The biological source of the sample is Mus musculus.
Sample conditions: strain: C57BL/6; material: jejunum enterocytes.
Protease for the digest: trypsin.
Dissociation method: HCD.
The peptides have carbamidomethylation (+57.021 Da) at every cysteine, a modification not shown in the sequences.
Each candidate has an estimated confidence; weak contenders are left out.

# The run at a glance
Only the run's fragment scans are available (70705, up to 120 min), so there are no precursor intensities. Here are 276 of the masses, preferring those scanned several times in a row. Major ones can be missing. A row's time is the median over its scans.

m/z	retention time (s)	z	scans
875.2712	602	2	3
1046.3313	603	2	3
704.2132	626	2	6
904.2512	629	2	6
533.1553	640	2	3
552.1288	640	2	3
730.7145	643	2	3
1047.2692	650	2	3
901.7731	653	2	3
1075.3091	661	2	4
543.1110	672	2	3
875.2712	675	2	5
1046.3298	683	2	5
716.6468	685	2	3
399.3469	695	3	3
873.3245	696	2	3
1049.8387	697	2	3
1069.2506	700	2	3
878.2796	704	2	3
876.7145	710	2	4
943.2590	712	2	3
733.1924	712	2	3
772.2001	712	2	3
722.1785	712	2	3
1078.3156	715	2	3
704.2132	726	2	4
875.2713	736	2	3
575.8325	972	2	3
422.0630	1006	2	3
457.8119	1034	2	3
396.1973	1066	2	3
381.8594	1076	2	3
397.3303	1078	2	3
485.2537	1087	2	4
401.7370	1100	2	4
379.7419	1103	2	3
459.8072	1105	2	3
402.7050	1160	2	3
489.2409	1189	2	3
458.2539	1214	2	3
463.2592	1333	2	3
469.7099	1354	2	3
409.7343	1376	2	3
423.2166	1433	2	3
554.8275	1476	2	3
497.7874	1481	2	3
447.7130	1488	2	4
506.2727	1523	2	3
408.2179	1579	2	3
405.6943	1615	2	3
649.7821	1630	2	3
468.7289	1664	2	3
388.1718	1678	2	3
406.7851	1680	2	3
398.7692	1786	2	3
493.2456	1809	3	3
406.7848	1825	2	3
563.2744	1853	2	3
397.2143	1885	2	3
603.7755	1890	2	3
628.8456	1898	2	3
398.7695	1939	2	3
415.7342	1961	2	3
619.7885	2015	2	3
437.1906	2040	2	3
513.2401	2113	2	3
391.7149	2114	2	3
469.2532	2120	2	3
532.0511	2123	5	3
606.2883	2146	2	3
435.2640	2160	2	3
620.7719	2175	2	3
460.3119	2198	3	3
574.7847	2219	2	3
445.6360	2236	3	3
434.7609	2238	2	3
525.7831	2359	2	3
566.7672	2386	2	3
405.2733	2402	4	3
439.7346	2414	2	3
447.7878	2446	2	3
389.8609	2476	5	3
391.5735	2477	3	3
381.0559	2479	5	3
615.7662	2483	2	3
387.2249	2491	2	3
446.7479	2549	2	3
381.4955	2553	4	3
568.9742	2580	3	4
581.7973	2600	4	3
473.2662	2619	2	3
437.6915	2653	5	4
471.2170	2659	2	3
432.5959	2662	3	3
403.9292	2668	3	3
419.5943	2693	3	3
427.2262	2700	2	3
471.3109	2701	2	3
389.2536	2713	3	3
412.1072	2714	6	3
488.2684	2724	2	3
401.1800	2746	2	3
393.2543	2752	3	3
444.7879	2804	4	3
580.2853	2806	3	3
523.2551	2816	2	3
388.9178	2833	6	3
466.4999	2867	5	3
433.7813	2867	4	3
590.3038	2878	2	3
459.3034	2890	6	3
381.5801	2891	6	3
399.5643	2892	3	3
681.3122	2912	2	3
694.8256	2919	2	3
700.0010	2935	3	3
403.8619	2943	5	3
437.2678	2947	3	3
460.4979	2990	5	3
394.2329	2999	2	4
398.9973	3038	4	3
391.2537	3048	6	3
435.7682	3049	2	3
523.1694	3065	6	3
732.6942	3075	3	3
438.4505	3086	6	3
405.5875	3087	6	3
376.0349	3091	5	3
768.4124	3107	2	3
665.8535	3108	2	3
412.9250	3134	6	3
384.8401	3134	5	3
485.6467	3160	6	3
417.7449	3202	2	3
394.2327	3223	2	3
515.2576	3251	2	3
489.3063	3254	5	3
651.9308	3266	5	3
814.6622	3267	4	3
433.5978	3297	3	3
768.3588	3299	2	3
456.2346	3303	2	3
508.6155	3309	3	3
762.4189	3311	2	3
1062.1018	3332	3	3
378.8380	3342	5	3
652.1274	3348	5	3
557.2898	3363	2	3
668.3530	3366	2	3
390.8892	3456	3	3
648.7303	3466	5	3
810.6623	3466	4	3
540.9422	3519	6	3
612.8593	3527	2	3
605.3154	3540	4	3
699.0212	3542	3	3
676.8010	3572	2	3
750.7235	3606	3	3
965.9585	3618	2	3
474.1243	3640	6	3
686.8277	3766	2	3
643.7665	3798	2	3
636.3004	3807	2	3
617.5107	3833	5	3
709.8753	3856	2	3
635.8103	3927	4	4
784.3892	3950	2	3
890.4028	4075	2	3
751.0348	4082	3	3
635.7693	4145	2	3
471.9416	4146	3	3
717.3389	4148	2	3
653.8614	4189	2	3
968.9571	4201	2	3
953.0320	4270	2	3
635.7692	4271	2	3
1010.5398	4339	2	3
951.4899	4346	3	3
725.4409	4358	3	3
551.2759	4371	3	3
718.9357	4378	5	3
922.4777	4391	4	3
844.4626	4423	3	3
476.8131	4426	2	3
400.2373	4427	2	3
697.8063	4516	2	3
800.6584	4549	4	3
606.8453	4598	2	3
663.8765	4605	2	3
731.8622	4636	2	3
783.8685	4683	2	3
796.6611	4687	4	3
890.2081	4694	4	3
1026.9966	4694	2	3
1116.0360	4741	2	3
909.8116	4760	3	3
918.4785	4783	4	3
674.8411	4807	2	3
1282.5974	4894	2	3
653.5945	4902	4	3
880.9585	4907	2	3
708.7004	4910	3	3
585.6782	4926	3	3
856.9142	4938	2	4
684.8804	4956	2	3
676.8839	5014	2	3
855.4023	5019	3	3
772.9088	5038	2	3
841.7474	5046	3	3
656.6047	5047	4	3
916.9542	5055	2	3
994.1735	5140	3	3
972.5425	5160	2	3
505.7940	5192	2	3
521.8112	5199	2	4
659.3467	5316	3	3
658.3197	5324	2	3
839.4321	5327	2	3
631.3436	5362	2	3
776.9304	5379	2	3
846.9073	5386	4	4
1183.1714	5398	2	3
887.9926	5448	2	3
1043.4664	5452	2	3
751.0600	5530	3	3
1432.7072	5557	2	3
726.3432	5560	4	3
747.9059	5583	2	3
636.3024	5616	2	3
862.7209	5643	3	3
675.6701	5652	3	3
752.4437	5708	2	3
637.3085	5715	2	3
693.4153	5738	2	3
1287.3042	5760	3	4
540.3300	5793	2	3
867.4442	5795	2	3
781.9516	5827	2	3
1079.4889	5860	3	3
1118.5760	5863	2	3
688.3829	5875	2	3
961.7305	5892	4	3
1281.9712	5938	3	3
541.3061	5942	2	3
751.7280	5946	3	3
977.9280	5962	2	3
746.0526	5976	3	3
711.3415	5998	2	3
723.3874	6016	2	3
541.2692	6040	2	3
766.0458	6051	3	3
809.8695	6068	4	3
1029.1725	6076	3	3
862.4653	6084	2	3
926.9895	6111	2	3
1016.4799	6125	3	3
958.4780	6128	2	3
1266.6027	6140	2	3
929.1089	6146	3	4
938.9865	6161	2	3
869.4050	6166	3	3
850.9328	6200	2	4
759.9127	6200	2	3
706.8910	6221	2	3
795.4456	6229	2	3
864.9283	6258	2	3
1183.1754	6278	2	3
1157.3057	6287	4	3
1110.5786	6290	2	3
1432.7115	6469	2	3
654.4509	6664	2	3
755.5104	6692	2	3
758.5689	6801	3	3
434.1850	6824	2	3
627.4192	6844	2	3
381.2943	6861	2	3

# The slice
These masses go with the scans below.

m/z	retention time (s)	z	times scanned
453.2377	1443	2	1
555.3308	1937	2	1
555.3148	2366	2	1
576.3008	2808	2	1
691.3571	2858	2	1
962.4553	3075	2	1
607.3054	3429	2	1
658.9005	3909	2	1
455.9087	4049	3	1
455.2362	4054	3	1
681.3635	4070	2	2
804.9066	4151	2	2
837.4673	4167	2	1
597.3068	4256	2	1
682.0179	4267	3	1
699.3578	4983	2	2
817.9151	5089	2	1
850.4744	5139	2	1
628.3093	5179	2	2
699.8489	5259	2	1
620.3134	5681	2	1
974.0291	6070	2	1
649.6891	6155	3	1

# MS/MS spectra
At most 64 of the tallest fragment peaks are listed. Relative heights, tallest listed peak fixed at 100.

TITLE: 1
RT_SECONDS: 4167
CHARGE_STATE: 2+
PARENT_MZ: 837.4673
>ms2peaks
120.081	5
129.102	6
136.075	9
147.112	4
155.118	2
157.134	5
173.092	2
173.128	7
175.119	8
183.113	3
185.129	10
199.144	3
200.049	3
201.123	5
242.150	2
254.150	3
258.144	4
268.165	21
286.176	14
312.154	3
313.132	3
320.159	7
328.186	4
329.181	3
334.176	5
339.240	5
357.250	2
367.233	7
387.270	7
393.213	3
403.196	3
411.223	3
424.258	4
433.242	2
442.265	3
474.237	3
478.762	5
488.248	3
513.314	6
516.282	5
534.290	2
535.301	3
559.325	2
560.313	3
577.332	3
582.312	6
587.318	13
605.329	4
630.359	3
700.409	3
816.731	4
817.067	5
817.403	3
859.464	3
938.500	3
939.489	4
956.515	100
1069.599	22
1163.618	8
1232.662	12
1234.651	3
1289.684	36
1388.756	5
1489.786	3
Assignment: IATVGYLPTQQDVLR
Posterior probability: 99%
Peaks accounted for: 956.52 -> y(8), 1289.68 -> y(11), 1069.60 -> y(9), 268.17 -> b(3)-H2O, 286.18 -> b(3), 587.32 -> b(6)-H2O, 1232.66 -> y(10), 185.13 -> b(2), 136.08 -> immonium Y, 175.12 -> y(1), 320.16 -> internal-VGY, 367.23 -> b(4)-H2O, 173.13 -> internal-TV-CO, 387.27 -> y(3), 1388.76 -> y(12), 478.76 -> y(8) 2+, 334.18 -> internal-GYL, 157.13 -> a(2), 201.12 -> internal-TV, 258.14 -> internal-TVG, 605.33 -> b(6), 939.49 -> y(8)-NH3, 328.19 -> internal-DVL, 424.26 -> b(5)-H2O, 700.41 -> b(7)-H2O, 329.18 -> internal-ATVG, 535.30 -> y(9) 2+, 859.46 -> y(7), 630.36 -> y(5), 183.11 -> internal-TV-H2O, 577.33 -> a(6), 938.50 -> y(8)-H2O, 442.27 -> b(5), 173.09 -> internal-AT, 433.24 -> internal-VGYL

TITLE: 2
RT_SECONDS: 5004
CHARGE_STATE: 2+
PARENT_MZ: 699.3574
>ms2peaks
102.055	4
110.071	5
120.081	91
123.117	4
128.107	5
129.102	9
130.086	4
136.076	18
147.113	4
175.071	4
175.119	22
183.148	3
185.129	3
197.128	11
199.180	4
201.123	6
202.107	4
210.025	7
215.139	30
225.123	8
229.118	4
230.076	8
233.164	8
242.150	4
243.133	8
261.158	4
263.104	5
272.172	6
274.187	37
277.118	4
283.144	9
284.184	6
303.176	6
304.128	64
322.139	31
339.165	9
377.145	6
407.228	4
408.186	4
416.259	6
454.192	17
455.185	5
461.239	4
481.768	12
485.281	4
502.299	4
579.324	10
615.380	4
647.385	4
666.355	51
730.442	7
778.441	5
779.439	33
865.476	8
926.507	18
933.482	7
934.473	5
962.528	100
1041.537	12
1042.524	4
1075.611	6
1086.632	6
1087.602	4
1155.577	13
Assignment: ELNDFISYLQR
Posterior probability: 99%
Peaks accounted for: 120.08 -> immonium F, 666.36 -> y(5), 779.44 -> y(6), 215.14 -> a(2), 175.12 -> y(1), 926.51 -> y(7), 136.08 -> immonium Y, 454.19 -> b(4)-H2O, 1155.58 -> y(9), 1041.54 -> y(8), 579.32 -> y(4), 339.17 -> b(3)-H2O, 225.12 -> b(2)-H2O, 243.13 -> b(2), 230.08 -> internal-ND, 233.16 -> internal-FI-CO, 201.12 -> internal-IS, 303.18 -> y(2), 416.26 -> y(3), 377.15 -> internal-NDF, 263.10 -> internal-DF, 102.06 -> a(1), 261.16 -> internal-FI, 242.15 -> internal-LQ

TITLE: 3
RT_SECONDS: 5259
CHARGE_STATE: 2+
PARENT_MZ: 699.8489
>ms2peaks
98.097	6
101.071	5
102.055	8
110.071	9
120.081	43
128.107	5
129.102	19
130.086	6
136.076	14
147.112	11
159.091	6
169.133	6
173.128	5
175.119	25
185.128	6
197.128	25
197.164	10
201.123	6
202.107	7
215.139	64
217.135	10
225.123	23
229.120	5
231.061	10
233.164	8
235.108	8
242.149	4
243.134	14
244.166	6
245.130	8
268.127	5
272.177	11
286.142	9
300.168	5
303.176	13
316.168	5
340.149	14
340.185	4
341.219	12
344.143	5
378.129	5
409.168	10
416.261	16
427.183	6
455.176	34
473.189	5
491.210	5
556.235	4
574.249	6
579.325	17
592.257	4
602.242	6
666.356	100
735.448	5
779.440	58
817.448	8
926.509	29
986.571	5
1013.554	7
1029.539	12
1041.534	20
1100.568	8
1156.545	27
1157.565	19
Compared with scan 2, this peptide measures about 0.98 Da heavier. Recurring here: scan 2's y(1), y(2), y(3), y(4), y(5), y(6), y(7) and y(8).
Assignment: ELN(deam)DFISYLQR
Posterior probability: 99%
Peaks accounted for: 666.36 -> y(5), 215.14 -> a(2), 779.44 -> y(6), 120.08 -> immonium F, 455.18 -> b(4)-H2O, 926.51 -> y(7), 175.12 -> y(1), 225.12 -> b(2)-H2O, 1041.53 -> y(8), 579.33 -> y(4), 416.26 -> y(3), 243.13 -> b(2), 136.08 -> immonium Y, 340.15 -> b(3)-H2O, 303.18 -> y(2), 231.06 -> internal-N(deam)D, 102.06 -> a(1), 602.24 -> b(5)-H2O, 201.12 -> internal-IS, 101.07 -> immonium Q, 344.14 -> internal-LN(deam)D, 473.19 -> b(4), 173.13 -> internal-IS-CO, 229.12 -> internal-LN(deam), 378.13 -> internal-N(deam)DF, 491.21 -> internal-LN(deam)DF, 242.15 -> internal-LQ

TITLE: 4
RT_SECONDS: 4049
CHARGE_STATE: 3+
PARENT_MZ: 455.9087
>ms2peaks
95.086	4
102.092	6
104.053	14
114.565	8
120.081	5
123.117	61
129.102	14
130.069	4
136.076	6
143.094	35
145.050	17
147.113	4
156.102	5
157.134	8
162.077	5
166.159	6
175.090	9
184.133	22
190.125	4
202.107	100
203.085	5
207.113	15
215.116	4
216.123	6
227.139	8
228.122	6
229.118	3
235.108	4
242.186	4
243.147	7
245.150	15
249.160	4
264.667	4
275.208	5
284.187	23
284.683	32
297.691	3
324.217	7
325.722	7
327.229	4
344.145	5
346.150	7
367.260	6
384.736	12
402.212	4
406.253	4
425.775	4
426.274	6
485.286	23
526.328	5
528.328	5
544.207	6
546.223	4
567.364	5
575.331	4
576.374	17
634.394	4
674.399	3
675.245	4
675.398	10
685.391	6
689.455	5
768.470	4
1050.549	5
Assignment: MALDDMISTLKK
Posterior probability: 90%
Peaks accounted for: 576.37 -> y(5), 104.05 -> immonium M, 129.10 -> y(1)-H2O, 175.09 -> a(2), 1050.55 -> y(9), 689.46 -> y(6), 275.21 -> y(2), 203.09 -> b(2), 147.11 -> y(1), 546.22 -> b(5)

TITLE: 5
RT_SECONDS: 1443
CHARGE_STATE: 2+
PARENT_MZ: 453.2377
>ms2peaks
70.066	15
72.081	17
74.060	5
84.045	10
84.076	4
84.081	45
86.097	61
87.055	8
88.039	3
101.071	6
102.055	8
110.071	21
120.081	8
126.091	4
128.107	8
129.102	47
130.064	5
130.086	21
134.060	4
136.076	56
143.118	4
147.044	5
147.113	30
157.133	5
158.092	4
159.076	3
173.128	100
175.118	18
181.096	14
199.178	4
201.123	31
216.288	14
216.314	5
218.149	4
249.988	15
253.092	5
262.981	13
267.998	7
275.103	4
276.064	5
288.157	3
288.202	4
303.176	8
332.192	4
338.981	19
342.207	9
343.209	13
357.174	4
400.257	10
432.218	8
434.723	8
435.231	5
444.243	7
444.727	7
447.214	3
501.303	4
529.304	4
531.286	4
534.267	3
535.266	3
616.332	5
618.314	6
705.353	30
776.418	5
Assignment: SLSSVEQR
Posterior probability: 99%
Peaks accounted for: 173.13 -> a(2), 86.10 -> immonium L/I, 201.12 -> b(2), 705.35 -> y(6), 175.12 -> y(1), 72.08 -> immonium V, 84.05 -> immonium E-H2O, 432.22 -> y(3), 102.06 -> immonium E, 303.18 -> y(2), 444.73 -> prec-NH3 2+, 101.07 -> immonium Q, 618.31 -> y(5), 158.09 -> y(1)-NH3, 531.29 -> y(4), 357.17 -> b(4)-H2O, 288.16 -> b(3)

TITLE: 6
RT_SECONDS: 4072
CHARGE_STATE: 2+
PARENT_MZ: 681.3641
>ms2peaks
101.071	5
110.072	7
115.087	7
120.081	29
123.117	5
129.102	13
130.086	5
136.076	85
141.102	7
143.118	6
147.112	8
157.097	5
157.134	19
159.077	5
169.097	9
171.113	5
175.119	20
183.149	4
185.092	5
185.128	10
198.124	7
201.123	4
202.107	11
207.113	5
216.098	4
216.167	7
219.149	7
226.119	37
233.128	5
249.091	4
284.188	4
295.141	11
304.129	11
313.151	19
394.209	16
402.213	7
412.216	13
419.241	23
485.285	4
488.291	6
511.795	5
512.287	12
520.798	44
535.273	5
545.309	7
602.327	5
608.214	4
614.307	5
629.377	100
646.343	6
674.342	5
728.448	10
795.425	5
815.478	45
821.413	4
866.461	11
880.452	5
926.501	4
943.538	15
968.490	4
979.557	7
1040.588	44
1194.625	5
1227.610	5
Assignment: ASYPQSVPIPFR
Posterior probability: 99%
Peaks accounted for: 629.38 -> y(5), 136.08 -> immonium Y, 815.48 -> y(7), 520.80 -> y(9) 2+, 1040.59 -> y(9), 226.12 -> internal-PQ, 120.08 -> immonium F, 419.24 -> y(3), 175.12 -> y(1), 313.15 -> internal-PQS, 943.54 -> y(8), 412.22 -> internal-PQSV, 512.29 -> y(9)-NH3 2+, 295.14 -> internal-PQS-H2O, 304.13 -> b(3)-H2O, 728.45 -> y(6), 402.21 -> y(3)-NH3, 198.12 -> internal-PQ-CO, 101.07 -> immonium Q, 159.08 -> b(2), 602.33 -> y(10) 2+, 511.80 -> y(9)-H2O 2+, 216.10 -> internal-QS, 926.50 -> y(8)-NH3

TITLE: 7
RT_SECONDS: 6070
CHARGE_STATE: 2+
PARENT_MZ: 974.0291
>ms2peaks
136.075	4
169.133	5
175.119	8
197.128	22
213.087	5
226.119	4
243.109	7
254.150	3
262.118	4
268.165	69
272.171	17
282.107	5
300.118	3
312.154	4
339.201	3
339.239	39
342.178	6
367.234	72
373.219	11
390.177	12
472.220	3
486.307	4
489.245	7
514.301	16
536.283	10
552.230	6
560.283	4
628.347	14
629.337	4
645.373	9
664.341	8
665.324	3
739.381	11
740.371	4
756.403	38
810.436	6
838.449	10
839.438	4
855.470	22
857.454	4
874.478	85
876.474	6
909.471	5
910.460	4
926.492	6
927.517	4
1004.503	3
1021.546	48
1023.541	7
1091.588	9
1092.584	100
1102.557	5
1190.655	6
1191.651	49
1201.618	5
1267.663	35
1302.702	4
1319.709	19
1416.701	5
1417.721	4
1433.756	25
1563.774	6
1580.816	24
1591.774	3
Assignment: (+26)-LGAVFNQVAFPLQYTPR
Posterior probability: 90%
Peaks accounted for: 1092.58 -> y(9), 874.48 -> y(7), 367.23 -> b(4), 268.17 -> b(3), 1191.65 -> y(10), 1021.55 -> y(8), 339.24 -> a(4), 756.40 -> b(7), 1433.76 -> y(12), 1580.82 -> y(13), 197.13 -> b(2), 855.47 -> b(8), 1319.71 -> y(11), 272.17 -> y(2), 514.30 -> b(5), 628.35 -> b(6), 390.18 -> internal-FNQ, 739.38 -> b(7)-NH3, 373.22 -> y(3), 838.45 -> b(8)-NH3, 536.28 -> y(4), 664.34 -> y(5), 175.12 -> y(1), 489.25 -> internal-VFNQ, 243.11 -> internal-NQ, 342.18 -> internal-NQV, 169.13 -> a(2), 262.12 -> internal-FN, 857.45 -> y(7)-NH3, 136.08 -> immonium Y, 486.31 -> a(5), 339.20 -> internal-PLQ

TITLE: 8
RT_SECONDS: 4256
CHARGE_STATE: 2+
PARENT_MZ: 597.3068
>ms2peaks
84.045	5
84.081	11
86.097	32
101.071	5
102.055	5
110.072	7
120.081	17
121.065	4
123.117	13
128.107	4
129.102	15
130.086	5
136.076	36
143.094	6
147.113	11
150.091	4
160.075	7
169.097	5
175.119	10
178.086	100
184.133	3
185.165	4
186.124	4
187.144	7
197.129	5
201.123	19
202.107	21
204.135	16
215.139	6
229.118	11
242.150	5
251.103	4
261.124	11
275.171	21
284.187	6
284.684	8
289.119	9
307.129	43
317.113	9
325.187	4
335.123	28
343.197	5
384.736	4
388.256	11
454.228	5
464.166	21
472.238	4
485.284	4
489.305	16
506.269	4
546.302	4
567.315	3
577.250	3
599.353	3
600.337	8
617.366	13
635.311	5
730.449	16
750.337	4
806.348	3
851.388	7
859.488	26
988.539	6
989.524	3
Assignment: (ac)-YEELQTLAGK
Posterior probability: 85%
Peaks accounted for: 178.09 -> a(1), 307.13 -> a(2), 136.08 -> immonium Y, 86.10 -> immonium L/I, 335.12 -> b(2), 859.49 -> y(8), 464.17 -> b(3), 275.17 -> y(3), 730.45 -> y(7), 204.14 -> y(2), 489.31 -> y(5), 129.10 -> y(1)-H2O, 617.37 -> y(6), 388.26 -> y(4), 84.08 -> immonium K-NH3, 147.11 -> y(1), 317.11 -> b(2)-H2O, 600.34 -> y(6)-NH3, 187.14 -> internal-TL-CO, 215.14 -> internal-TL, 988.54 -> y(9), 130.09 -> y(1)-NH3, 343.20 -> internal-LQT, 102.06 -> immonium E, 242.15 -> internal-LQ, 84.05 -> immonium E-H2O, 101.07 -> immonium Q, 197.13 -> internal-TL-H2O, 186.12 -> y(2)-H2O, 325.19 -> internal-LQT-H2O, 472.24 -> internal-ELQT, 577.25 -> b(4), 806.35 -> b(6), 599.35 -> y(6)-H2O

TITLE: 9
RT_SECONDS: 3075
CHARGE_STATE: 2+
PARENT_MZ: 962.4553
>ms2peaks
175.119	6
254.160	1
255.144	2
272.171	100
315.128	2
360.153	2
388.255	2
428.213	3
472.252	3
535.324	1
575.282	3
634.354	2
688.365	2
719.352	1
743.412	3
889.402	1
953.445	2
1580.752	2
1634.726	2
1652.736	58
Assignment: (ac)-FSTVTGESGSADTVRDPR
Posterior probability: 35%
Peaks accounted for: 272.17 -> y(2), 1652.74 -> b(16), 175.12 -> y(1), 743.41 -> y(6), 472.25 -> internal-DTVR, 953.45 -> prec-H2O 2+, 1634.73 -> b(16)-H2O, 255.14 -> y(2)-NH3, 360.15 -> b(3)-H2O, 254.16 -> y(2)-H2O

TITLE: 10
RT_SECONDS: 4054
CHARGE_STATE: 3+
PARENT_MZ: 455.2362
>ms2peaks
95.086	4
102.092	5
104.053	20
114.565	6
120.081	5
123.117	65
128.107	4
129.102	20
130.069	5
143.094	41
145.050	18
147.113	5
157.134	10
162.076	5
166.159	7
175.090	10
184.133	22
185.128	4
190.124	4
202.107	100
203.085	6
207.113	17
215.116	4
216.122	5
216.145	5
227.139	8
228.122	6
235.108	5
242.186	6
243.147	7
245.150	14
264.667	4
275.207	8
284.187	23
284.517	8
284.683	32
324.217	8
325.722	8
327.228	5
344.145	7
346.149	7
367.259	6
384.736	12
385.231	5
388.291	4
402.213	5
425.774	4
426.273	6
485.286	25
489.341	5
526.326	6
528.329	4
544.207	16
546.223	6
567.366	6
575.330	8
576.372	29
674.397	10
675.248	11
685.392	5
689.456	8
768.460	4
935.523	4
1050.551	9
Assignment: M(ox)ALD(-h2o)DMISTLKK
Posterior probability: 20%
Alternatives: MALD(-h2o)DM(ox)ISTLKK 5%
Peaks accounted for, assuming the first: 576.37 -> y(5), 129.10 -> y(1)-H2O, 104.05 -> immonium M, 544.21 -> b(5), 675.25 -> b(6), 689.46 -> y(6), 275.21 -> y(2), 489.34 -> y(4), 147.11 -> y(1), 935.52 -> y(8), 388.29 -> y(3)

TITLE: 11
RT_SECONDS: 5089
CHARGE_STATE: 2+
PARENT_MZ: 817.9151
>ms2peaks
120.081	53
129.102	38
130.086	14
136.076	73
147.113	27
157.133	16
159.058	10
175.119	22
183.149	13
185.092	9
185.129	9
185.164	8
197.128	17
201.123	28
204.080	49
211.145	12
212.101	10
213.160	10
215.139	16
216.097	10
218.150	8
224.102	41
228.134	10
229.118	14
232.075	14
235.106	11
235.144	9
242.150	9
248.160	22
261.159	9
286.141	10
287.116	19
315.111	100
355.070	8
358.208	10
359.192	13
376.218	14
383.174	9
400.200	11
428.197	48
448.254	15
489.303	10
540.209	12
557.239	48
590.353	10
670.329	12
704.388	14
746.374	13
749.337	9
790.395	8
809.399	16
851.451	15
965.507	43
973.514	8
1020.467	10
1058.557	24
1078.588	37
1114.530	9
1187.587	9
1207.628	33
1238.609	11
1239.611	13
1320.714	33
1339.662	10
Assignment: (+26)-CQLEINFNTLQTK
Posterior probability: 90%
Peaks accounted for: 315.11 -> b(2), 120.08 -> immonium F, 557.24 -> b(4), 428.20 -> b(3), 965.51 -> y(8), 129.10 -> y(1)-H2O, 1078.59 -> y(9), 1320.71 -> y(11), 1207.63 -> y(10), 147.11 -> y(1), 248.16 -> y(2), 287.12 -> a(2), 197.13 -> internal-TL-H2O, 215.14 -> internal-TL, 809.40 -> prec-NH3 2+, 704.39 -> y(6), 130.09 -> y(1)-NH3, 376.22 -> y(3), 359.19 -> y(3)-NH3, 540.21 -> b(4)-NH3, 400.20 -> a(3), 590.35 -> y(5), 228.13 -> internal-IN, 159.06 -> a(1), 358.21 -> y(3)-H2O, 489.30 -> y(4), 216.10 -> internal-NT, 242.15 -> internal-QL

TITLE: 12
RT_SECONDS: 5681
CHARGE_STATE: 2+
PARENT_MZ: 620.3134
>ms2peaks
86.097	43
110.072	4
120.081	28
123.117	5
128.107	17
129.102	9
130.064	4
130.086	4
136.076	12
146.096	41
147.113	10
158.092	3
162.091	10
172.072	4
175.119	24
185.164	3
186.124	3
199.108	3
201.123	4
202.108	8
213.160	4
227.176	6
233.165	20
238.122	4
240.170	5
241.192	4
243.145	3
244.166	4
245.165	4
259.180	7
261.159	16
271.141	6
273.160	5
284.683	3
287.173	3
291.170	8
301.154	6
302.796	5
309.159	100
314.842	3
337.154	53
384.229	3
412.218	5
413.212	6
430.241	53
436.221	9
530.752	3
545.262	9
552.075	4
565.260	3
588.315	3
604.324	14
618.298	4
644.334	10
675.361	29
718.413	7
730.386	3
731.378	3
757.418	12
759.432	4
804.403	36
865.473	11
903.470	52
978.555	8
Assignment: (+26)-YFVEAGAMAVR
Posterior probability: 80%
Peaks accounted for: 309.16 -> a(2), 337.15 -> b(2), 903.47 -> y(9), 804.40 -> y(8), 675.36 -> y(7), 120.08 -> immonium F, 175.12 -> y(1), 604.32 -> y(6), 136.08 -> immonium Y, 162.09 -> a(1), 436.22 -> b(3), 158.09 -> y(1)-NH3, 565.26 -> b(4)

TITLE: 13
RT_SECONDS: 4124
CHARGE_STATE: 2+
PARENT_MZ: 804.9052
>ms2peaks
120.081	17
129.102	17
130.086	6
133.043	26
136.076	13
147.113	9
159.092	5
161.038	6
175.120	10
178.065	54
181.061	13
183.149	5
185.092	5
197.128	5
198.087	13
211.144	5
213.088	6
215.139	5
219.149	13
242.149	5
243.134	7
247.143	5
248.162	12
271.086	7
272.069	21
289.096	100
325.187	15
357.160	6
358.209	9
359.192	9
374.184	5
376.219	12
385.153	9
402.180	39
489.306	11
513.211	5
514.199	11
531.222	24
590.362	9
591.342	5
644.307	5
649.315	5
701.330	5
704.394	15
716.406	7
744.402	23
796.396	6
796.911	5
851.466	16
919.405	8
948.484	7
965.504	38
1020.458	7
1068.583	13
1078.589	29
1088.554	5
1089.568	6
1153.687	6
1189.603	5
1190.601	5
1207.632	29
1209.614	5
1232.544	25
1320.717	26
Against scan 11, this peptide measures about 26.02 Da lighter. The peaks in common include that scan's y(2), y(3), y(4), y(6), y(8), y(9), y(10) and y(11). Shifted by that mass: that scan's b(2) to 289.10, b(3) to 402.18, b(4) to 531.22.
Assignment: CQLEINFNTLQTK
Posterior probability: 99%
Peaks accounted for: 289.10 -> b(2), 402.18 -> b(3), 965.50 -> y(8), 1207.63 -> y(10), 1078.59 -> y(9), 133.04 -> a(1), 1320.72 -> y(11), 531.22 -> b(4), 272.07 -> b(2)-NH3, 120.08 -> immonium F, 129.10 -> y(1)-H2O, 851.47 -> y(7), 704.39 -> y(6), 248.16 -> y(2), 376.22 -> y(3), 489.31 -> y(4), 514.20 -> b(4)-NH3, 385.15 -> b(3)-NH3, 147.11 -> y(1), 359.19 -> y(3)-NH3, 358.21 -> y(3)-H2O, 948.48 -> y(8)-NH3, 271.09 -> b(2)-H2O, 243.13 -> internal-LE, 796.40 -> prec-NH3 2+, 130.09 -> y(1)-NH3, 1190.60 -> y(10)-NH3, 242.15 -> internal-QL, 644.31 -> b(5), 197.13 -> internal-TL-H2O, 374.18 -> a(3), 513.21 -> b(4)-H2O, 215.14 -> internal-TL

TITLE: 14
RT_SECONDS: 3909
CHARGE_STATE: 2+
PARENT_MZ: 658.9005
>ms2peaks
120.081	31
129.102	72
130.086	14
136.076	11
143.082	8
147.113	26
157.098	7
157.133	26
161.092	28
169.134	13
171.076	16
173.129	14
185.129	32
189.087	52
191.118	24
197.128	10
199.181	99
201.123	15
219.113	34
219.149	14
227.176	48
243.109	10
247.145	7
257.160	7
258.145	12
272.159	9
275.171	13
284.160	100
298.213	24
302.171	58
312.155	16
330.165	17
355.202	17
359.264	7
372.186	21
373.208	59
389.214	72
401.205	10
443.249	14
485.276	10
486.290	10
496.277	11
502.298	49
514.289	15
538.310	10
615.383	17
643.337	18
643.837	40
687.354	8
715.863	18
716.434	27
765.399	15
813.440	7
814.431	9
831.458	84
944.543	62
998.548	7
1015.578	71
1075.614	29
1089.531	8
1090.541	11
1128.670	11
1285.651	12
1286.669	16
Assignment: IKPSLIVDYLR
Posterior probability: 55%
Alternatives: FLDVVKLVQQK 20%
Peaks accounted for, assuming the first: 1075.61 -> y(9), 136.08 -> immonium Y, 538.31 -> y(9) 2+
Looks chimeric with: TSIAIDTIINQK, charge 2, m/z 658.87; its peaks: 147.11 -> y(1), 189.09 -> b(2), 275.17 -> y(2), 302.17 -> b(3), 373.21 -> b(4), 389.21 -> y(3), 486.29 -> b(5), 502.30 -> y(4), 615.38 -> y(5), 716.43 -> y(6), 831.46 -> y(7), 944.54 -> y(8), 1015.58 -> y(9), 1128.67 -> y(10)

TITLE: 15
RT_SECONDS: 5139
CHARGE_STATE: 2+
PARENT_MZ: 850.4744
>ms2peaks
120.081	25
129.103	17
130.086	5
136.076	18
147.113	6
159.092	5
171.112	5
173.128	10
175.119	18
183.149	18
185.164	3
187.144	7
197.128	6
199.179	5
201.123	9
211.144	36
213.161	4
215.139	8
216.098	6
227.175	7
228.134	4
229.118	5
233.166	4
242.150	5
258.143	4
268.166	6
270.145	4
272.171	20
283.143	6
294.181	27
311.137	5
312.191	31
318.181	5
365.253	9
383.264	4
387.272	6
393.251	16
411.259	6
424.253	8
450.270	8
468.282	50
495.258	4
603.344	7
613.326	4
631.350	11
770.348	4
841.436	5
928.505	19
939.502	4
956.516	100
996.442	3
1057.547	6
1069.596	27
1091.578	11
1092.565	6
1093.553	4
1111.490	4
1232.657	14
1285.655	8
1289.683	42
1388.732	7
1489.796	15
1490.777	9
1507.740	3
Against scan 1, this peptide measures about 26.01 Da heavier. Recurring here: scan 1's y(1), y(3), y(8), y(9), y(10) and y(11). Shifted by that mass: scan 1's b(2) to 211.14, b(3) to 312.19, b(5) to 468.28, b(6) to 631.35.
Assignment: (+26)-IATVGYLPTQQDVLR
Posterior probability: 85%
Peaks accounted for: 956.52 -> y(8), 468.28 -> b(5), 1289.68 -> y(11), 211.14 -> b(2), 312.19 -> b(3), 1069.60 -> y(9), 294.18 -> b(3)-H2O, 175.12 -> y(1), 183.15 -> a(2), 136.08 -> immonium Y, 393.25 -> b(4)-H2O, 1489.80 -> y(13), 1232.66 -> y(10), 631.35 -> b(6), 173.13 -> internal-TV-CO, 201.12 -> internal-TV, 450.27 -> b(5)-H2O, 411.26 -> b(4), 387.27 -> y(3), 213.16 -> internal-VL, 258.14 -> internal-TVG, 613.33 -> b(6)-H2O, 383.26 -> a(4), 185.16 -> internal-VL-CO

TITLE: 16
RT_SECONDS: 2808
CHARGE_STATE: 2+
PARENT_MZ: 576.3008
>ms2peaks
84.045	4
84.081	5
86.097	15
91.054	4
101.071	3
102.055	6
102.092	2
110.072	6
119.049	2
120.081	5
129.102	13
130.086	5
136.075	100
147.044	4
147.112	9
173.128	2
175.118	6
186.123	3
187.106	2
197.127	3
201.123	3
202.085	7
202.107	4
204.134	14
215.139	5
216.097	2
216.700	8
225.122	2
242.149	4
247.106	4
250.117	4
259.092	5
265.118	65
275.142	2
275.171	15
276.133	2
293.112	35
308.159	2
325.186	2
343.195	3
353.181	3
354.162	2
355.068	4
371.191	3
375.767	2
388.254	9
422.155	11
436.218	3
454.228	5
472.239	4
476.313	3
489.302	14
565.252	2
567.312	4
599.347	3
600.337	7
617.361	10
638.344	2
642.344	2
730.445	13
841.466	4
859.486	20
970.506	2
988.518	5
Compared with scan 8, this peptide measures about 42.01 Da lighter. The peaks in common include scan 8's y(1), y(2), y(3), y(4), y(5), y(6), y(7) and y(8). Shifted by that mass: scan 8's b(2) to 293.11, b(3) to 422.16.
Assignment: YEELQTLAGK
Posterior probability: 98%
Peaks accounted for: 136.08 -> immonium Y, 265.12 -> a(2), 293.11 -> b(2), 859.49 -> y(8), 275.17 -> y(3), 86.10 -> immonium L/I, 204.13 -> y(2), 489.30 -> y(5), 129.10 -> y(1)-H2O, 730.45 -> y(7), 422.16 -> b(3), 617.36 -> y(6), 388.25 -> y(4), 147.11 -> y(1), 600.34 -> y(6)-NH3, 102.06 -> immonium E, 84.08 -> immonium K-NH3, 259.09 -> internal-EE, 130.09 -> y(1)-NH3, 215.14 -> internal-TL, 472.24 -> internal-ELQT, 84.05 -> immonium E-H2O, 242.15 -> internal-LQ, 343.20 -> internal-LQT, 101.07 -> immonium Q, 371.19 -> internal-ELQ, 197.13 -> internal-TL-H2O, 599.35 -> y(6)-H2O, 353.18 -> internal-ELQ-H2O, 186.12 -> y(2)-H2O, 325.19 -> internal-LQT-H2O, 187.11 -> y(2)-NH3

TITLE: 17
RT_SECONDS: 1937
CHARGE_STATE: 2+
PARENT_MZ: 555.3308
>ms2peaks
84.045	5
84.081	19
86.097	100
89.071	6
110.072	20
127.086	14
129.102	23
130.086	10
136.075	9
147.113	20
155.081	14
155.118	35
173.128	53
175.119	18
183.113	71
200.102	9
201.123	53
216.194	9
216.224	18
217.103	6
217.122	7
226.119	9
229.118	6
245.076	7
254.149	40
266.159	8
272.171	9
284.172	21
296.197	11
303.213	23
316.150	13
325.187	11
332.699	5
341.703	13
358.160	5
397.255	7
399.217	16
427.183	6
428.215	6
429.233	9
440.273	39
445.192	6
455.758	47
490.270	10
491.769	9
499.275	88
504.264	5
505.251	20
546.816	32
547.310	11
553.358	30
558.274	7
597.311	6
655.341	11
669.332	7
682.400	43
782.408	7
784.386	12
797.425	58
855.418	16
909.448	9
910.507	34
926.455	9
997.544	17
Assignment: no peptide assigned
Part of the spectrum fits: LSLDELHRK, charge 2, m/z 555.82; its peaks: 147.11 -> y(1), 201.12 -> b(2), 303.21 -> y(2), 429.23 -> b(4), 440.27 -> y(3), 553.36 -> y(4), 558.27 -> b(5), 682.40 -> y(5), 797.43 -> y(6), 910.51 -> y(7), 997.54 -> y(8)

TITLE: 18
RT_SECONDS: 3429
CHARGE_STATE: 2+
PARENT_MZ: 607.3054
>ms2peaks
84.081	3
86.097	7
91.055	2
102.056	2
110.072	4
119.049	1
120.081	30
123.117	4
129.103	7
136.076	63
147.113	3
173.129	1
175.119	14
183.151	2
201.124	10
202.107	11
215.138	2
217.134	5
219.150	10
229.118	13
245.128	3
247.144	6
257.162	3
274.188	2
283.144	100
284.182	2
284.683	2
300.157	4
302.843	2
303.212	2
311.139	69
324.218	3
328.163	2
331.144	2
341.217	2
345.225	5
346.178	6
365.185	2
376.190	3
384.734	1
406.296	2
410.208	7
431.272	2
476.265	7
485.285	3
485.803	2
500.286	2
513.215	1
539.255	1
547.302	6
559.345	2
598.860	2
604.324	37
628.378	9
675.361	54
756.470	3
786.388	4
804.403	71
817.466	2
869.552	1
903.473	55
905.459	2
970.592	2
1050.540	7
Assignment: YFVEAGAMAVR
Posterior probability: 99%
Peaks accounted for: 283.14 -> a(2), 804.40 -> y(8), 311.14 -> b(2), 136.08 -> immonium Y, 903.47 -> y(9), 675.36 -> y(7), 604.32 -> y(6), 120.08 -> immonium F, 175.12 -> y(1), 229.12 -> internal-VE, 201.12 -> internal-VE-CO, 219.15 -> internal-FV-CO, 410.21 -> b(3), 476.27 -> y(4), 1050.54 -> y(10), 547.30 -> y(5), 247.14 -> internal-FV, 345.23 -> y(3), 786.39 -> y(8)-H2O, 300.16 -> internal-VEA, 257.16 -> y(2)-NH3, 274.19 -> y(2), 102.06 -> immonium E, 331.14 -> internal-AGAM, 539.26 -> b(4)

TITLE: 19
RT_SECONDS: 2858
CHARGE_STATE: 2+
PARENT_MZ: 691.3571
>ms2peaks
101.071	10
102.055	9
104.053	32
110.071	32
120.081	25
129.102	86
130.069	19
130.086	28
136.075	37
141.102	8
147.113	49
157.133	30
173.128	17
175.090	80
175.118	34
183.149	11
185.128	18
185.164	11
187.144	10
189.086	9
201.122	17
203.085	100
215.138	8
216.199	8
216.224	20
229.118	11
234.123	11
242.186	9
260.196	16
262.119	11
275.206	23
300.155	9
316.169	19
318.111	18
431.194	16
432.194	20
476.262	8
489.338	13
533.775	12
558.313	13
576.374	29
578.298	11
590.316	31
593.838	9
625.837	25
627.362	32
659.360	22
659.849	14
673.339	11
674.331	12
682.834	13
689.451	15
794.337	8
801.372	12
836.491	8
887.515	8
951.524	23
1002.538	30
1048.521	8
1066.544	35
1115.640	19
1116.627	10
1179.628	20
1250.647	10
Compared with scan 4, this peptide measures about 16.00 Da heavier. Recurring here: that scan's b(2), y(1), y(2), y(5) and y(6). Shifted by that mass: that scan's y(9) to 1066.54.
Assignment: MALDDM(ox)ISTLKK
Posterior probability: 99%
Peaks accounted for: 203.09 -> b(2), 129.10 -> y(1)-H2O, 175.09 -> a(2), 147.11 -> y(1), 1066.54 -> y(9), 104.05 -> immonium M, 590.32 -> y(10) 2+, 1002.54 -> y(9)-CH4SO, 157.13 -> internal-AL-CO, 576.37 -> y(5), 130.09 -> y(1)-NH3, 625.84 -> y(11) 2+, 951.52 -> y(8), 275.21 -> y(2), 659.36 -> prec-CH4SO 2+, 1179.63 -> y(10), 316.17 -> b(3), 185.13 -> internal-AL, 173.13 -> internal-IS-CO, 201.12 -> internal-IS, 431.19 -> b(4), 689.45 -> y(6), 489.34 -> y(4), 533.78 -> y(9) 2+, 229.12 -> internal-LD, 187.14 -> internal-TL-CO, 189.09 -> internal-ST, 593.84 -> y(11)-CH4SO 2+, 300.16 -> internal-ALD, 242.19 -> internal-LK, 887.52 -> y(8)-CH4SO, 836.49 -> y(7), 215.14 -> internal-TL, 476.26 -> y(8) 2+

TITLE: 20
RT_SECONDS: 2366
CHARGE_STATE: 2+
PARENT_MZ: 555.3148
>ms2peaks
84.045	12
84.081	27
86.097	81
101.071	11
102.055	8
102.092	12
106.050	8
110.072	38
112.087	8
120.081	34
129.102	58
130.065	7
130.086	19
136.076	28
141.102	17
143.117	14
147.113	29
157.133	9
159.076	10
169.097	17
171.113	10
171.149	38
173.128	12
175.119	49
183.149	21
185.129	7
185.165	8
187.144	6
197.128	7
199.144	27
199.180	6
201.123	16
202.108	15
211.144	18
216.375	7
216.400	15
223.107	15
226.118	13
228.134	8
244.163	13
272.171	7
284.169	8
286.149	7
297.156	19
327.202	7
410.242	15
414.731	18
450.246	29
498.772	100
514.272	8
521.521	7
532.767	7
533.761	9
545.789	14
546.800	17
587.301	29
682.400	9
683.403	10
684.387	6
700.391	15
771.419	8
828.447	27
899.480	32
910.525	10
Assignment: LPAGAIHFQR
Posterior probability: 99%
Peaks accounted for: 498.77 -> y(9) 2+, 86.10 -> immonium L/I, 175.12 -> y(1), 110.07 -> immonium H, 120.08 -> immonium F, 899.48 -> y(8), 450.25 -> y(3), 587.30 -> y(4), 828.45 -> y(7), 183.15 -> a(2), 297.16 -> internal-PAGA, 211.14 -> b(2), 414.73 -> y(7) 2+, 546.80 -> prec-NH3 2+, 169.10 -> internal-PA, 141.10 -> internal-PA-CO, 410.24 -> b(5), 700.39 -> y(5), 226.12 -> internal-PAG, 84.05 -> immonium Q-NH3, 101.07 -> immonium Q, 157.13 -> internal-AI-CO, 771.42 -> y(6), 112.09 -> immonium R-NH3, 286.15 -> y(2)-NH3, 185.13 -> internal-AI

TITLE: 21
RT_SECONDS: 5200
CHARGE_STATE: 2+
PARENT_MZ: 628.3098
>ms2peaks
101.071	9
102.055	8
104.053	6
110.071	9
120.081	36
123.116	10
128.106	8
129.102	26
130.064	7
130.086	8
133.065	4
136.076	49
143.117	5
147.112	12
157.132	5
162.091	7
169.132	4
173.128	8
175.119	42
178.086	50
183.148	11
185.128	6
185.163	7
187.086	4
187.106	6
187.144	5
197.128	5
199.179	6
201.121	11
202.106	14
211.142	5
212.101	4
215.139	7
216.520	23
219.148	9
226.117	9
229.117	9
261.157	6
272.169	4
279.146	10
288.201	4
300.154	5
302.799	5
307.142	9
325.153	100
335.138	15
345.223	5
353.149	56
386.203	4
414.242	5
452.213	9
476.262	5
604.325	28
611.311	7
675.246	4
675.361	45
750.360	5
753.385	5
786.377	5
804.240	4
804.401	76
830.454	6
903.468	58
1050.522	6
Compared with scan 18, the neutral mass is about 42.01 Da heavier. Shared peaks include that scan's y(1), y(3), y(4), y(6), y(7), y(8) and y(9). Shifted by that mass: scan 18's b(2) to 353.15, b(3) to 452.21.
Assignment: (ac)-YFVEAGAMAVR
Posterior probability: 75%
Peaks accounted for: 325.15 -> a(2), 804.40 -> y(8), 903.47 -> y(9), 353.15 -> b(2), 178.09 -> a(1), 136.08 -> immonium Y, 675.36 -> y(7), 175.12 -> y(1), 120.08 -> immonium F, 604.33 -> y(6), 335.14 -> b(2)-H2O, 201.12 -> internal-VE-CO, 229.12 -> internal-VE, 452.21 -> b(3), 102.06 -> immonium E, 104.05 -> immonium M, 476.26 -> y(4), 345.22 -> y(3), 300.15 -> internal-VEA

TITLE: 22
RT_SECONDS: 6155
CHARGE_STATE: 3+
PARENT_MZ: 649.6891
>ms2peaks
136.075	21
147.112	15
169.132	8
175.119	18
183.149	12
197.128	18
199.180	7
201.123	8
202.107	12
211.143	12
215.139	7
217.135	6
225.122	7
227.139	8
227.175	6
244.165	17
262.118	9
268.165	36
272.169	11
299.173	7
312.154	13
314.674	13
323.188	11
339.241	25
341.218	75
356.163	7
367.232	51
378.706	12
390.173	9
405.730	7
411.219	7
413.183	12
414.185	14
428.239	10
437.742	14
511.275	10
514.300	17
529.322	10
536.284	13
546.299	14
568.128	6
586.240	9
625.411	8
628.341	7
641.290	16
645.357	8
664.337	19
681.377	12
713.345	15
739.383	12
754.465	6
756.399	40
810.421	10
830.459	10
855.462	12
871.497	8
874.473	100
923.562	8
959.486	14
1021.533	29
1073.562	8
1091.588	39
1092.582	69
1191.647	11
The same neutral mass as scan 7, at another charge. Recurring here: scan 7's y(1), y(2), y(4), y(5), y(7), y(8), y(9) and y(10).
Assignment: (+26)-LGAVFNQVAFPLQYTPR
Posterior probability: 80%
Peaks accounted for: 874.47 -> y(7), 1092.58 -> y(9), 367.23 -> b(4), 756.40 -> b(7), 268.17 -> b(3), 1021.53 -> y(8), 136.08 -> immonium Y, 664.34 -> y(5), 197.13 -> b(2), 175.12 -> y(1), 514.30 -> b(5), 437.74 -> y(7) 2+, 536.28 -> y(4), 739.38 -> b(7)-NH3, 855.46 -> b(8), 211.14 -> internal-PL, 183.15 -> internal-PL-CO, 1191.65 -> y(10), 272.17 -> y(2), 511.28 -> y(8) 2+, 262.12 -> internal-FN, 390.17 -> internal-FNQ, 169.13 -> a(2), 1073.56 -> b(10), 628.34 -> b(6)

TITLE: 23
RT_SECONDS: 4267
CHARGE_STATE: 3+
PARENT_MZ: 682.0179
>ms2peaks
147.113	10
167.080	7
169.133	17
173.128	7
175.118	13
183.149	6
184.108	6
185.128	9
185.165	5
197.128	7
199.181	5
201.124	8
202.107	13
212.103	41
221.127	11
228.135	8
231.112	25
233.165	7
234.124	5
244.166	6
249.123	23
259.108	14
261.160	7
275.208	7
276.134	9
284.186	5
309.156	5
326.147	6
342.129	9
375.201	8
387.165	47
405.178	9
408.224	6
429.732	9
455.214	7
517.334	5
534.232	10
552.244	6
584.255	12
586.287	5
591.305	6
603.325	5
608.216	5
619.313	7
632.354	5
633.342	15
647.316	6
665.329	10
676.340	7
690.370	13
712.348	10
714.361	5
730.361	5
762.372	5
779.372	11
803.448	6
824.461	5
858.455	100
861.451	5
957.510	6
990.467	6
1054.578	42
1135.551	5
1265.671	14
Assignment: EFQFLNPNPVPEDLEKK
Posterior probability: 99%
Peaks accounted for: 858.46 -> y(7), 387.17 -> b(3)-H2O, 1054.58 -> y(9), 212.10 -> internal-NP, 249.12 -> a(2), 169.13 -> internal-PV-CO, 633.34 -> y(11) 2+, 259.11 -> b(2)-H2O, 1265.67 -> y(11), 584.26 -> internal-PEDLE, 779.37 -> b(6), 534.23 -> b(4)-H2O, 147.11 -> y(1), 712.35 -> internal-PEDLEK, 665.33 -> b(5), 276.13 -> internal-FQ, 405.18 -> b(3), 342.13 -> internal-PED, 429.73 -> y(7) 2+, 375.20 -> internal-FLN, 228.14 -> internal-LN, 233.17 -> internal-FL-CO, 261.16 -> internal-FL, 275.21 -> y(2), 455.21 -> internal-PEDL, 197.13 -> internal-PV, 676.34 -> prec-NH3 3+, 990.47 -> b(8), 552.24 -> b(4), 184.11 -> internal-NP-CO, 647.32 -> b(5)-H2O, 408.22 -> internal-PNPV, 326.15 -> internal-NPN, 517.33 -> y(4), 309.16 -> internal-PNP

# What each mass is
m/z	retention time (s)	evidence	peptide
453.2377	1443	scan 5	SLSSVEQR
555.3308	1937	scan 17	not assigned
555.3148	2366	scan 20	LPAGAIHFQR
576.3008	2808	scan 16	YEELQTLAGK
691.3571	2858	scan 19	MALDDM(ox)ISTLKK
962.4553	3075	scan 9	(ac)-FSTVTGESGSADTVRDPR (only a guess)
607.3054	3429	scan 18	YFVEAGAMAVR
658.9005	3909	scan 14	IKPSLIVDYLR (uncertain)
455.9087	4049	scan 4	MALDDMISTLKK
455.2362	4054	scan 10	M(ox)ALD(-h2o)DMISTLKK (only a guess)
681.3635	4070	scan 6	ASYPQSVPIPFR
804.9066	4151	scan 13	CQLEINFNTLQTK
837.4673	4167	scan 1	IATVGYLPTQQDVLR
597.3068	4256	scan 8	(ac)-YEELQTLAGK
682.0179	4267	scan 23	EFQFLNPNPVPEDLEKK
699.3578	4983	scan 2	ELNDFISYLQR
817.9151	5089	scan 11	(+26)-CQLEINFNTLQTK
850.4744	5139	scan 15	(+26)-IATVGYLPTQQDVLR
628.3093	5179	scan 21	(ac)-YFVEAGAMAVR (uncertain)
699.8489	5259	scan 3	ELN(deam)DFISYLQR
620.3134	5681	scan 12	(+26)-YFVEAGAMAVR (uncertain)
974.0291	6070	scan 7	(+26)-LGAVFNQVAFPLQYTPR
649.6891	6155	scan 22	(+26)-LGAVFNQVAFPLQYTPR (uncertain)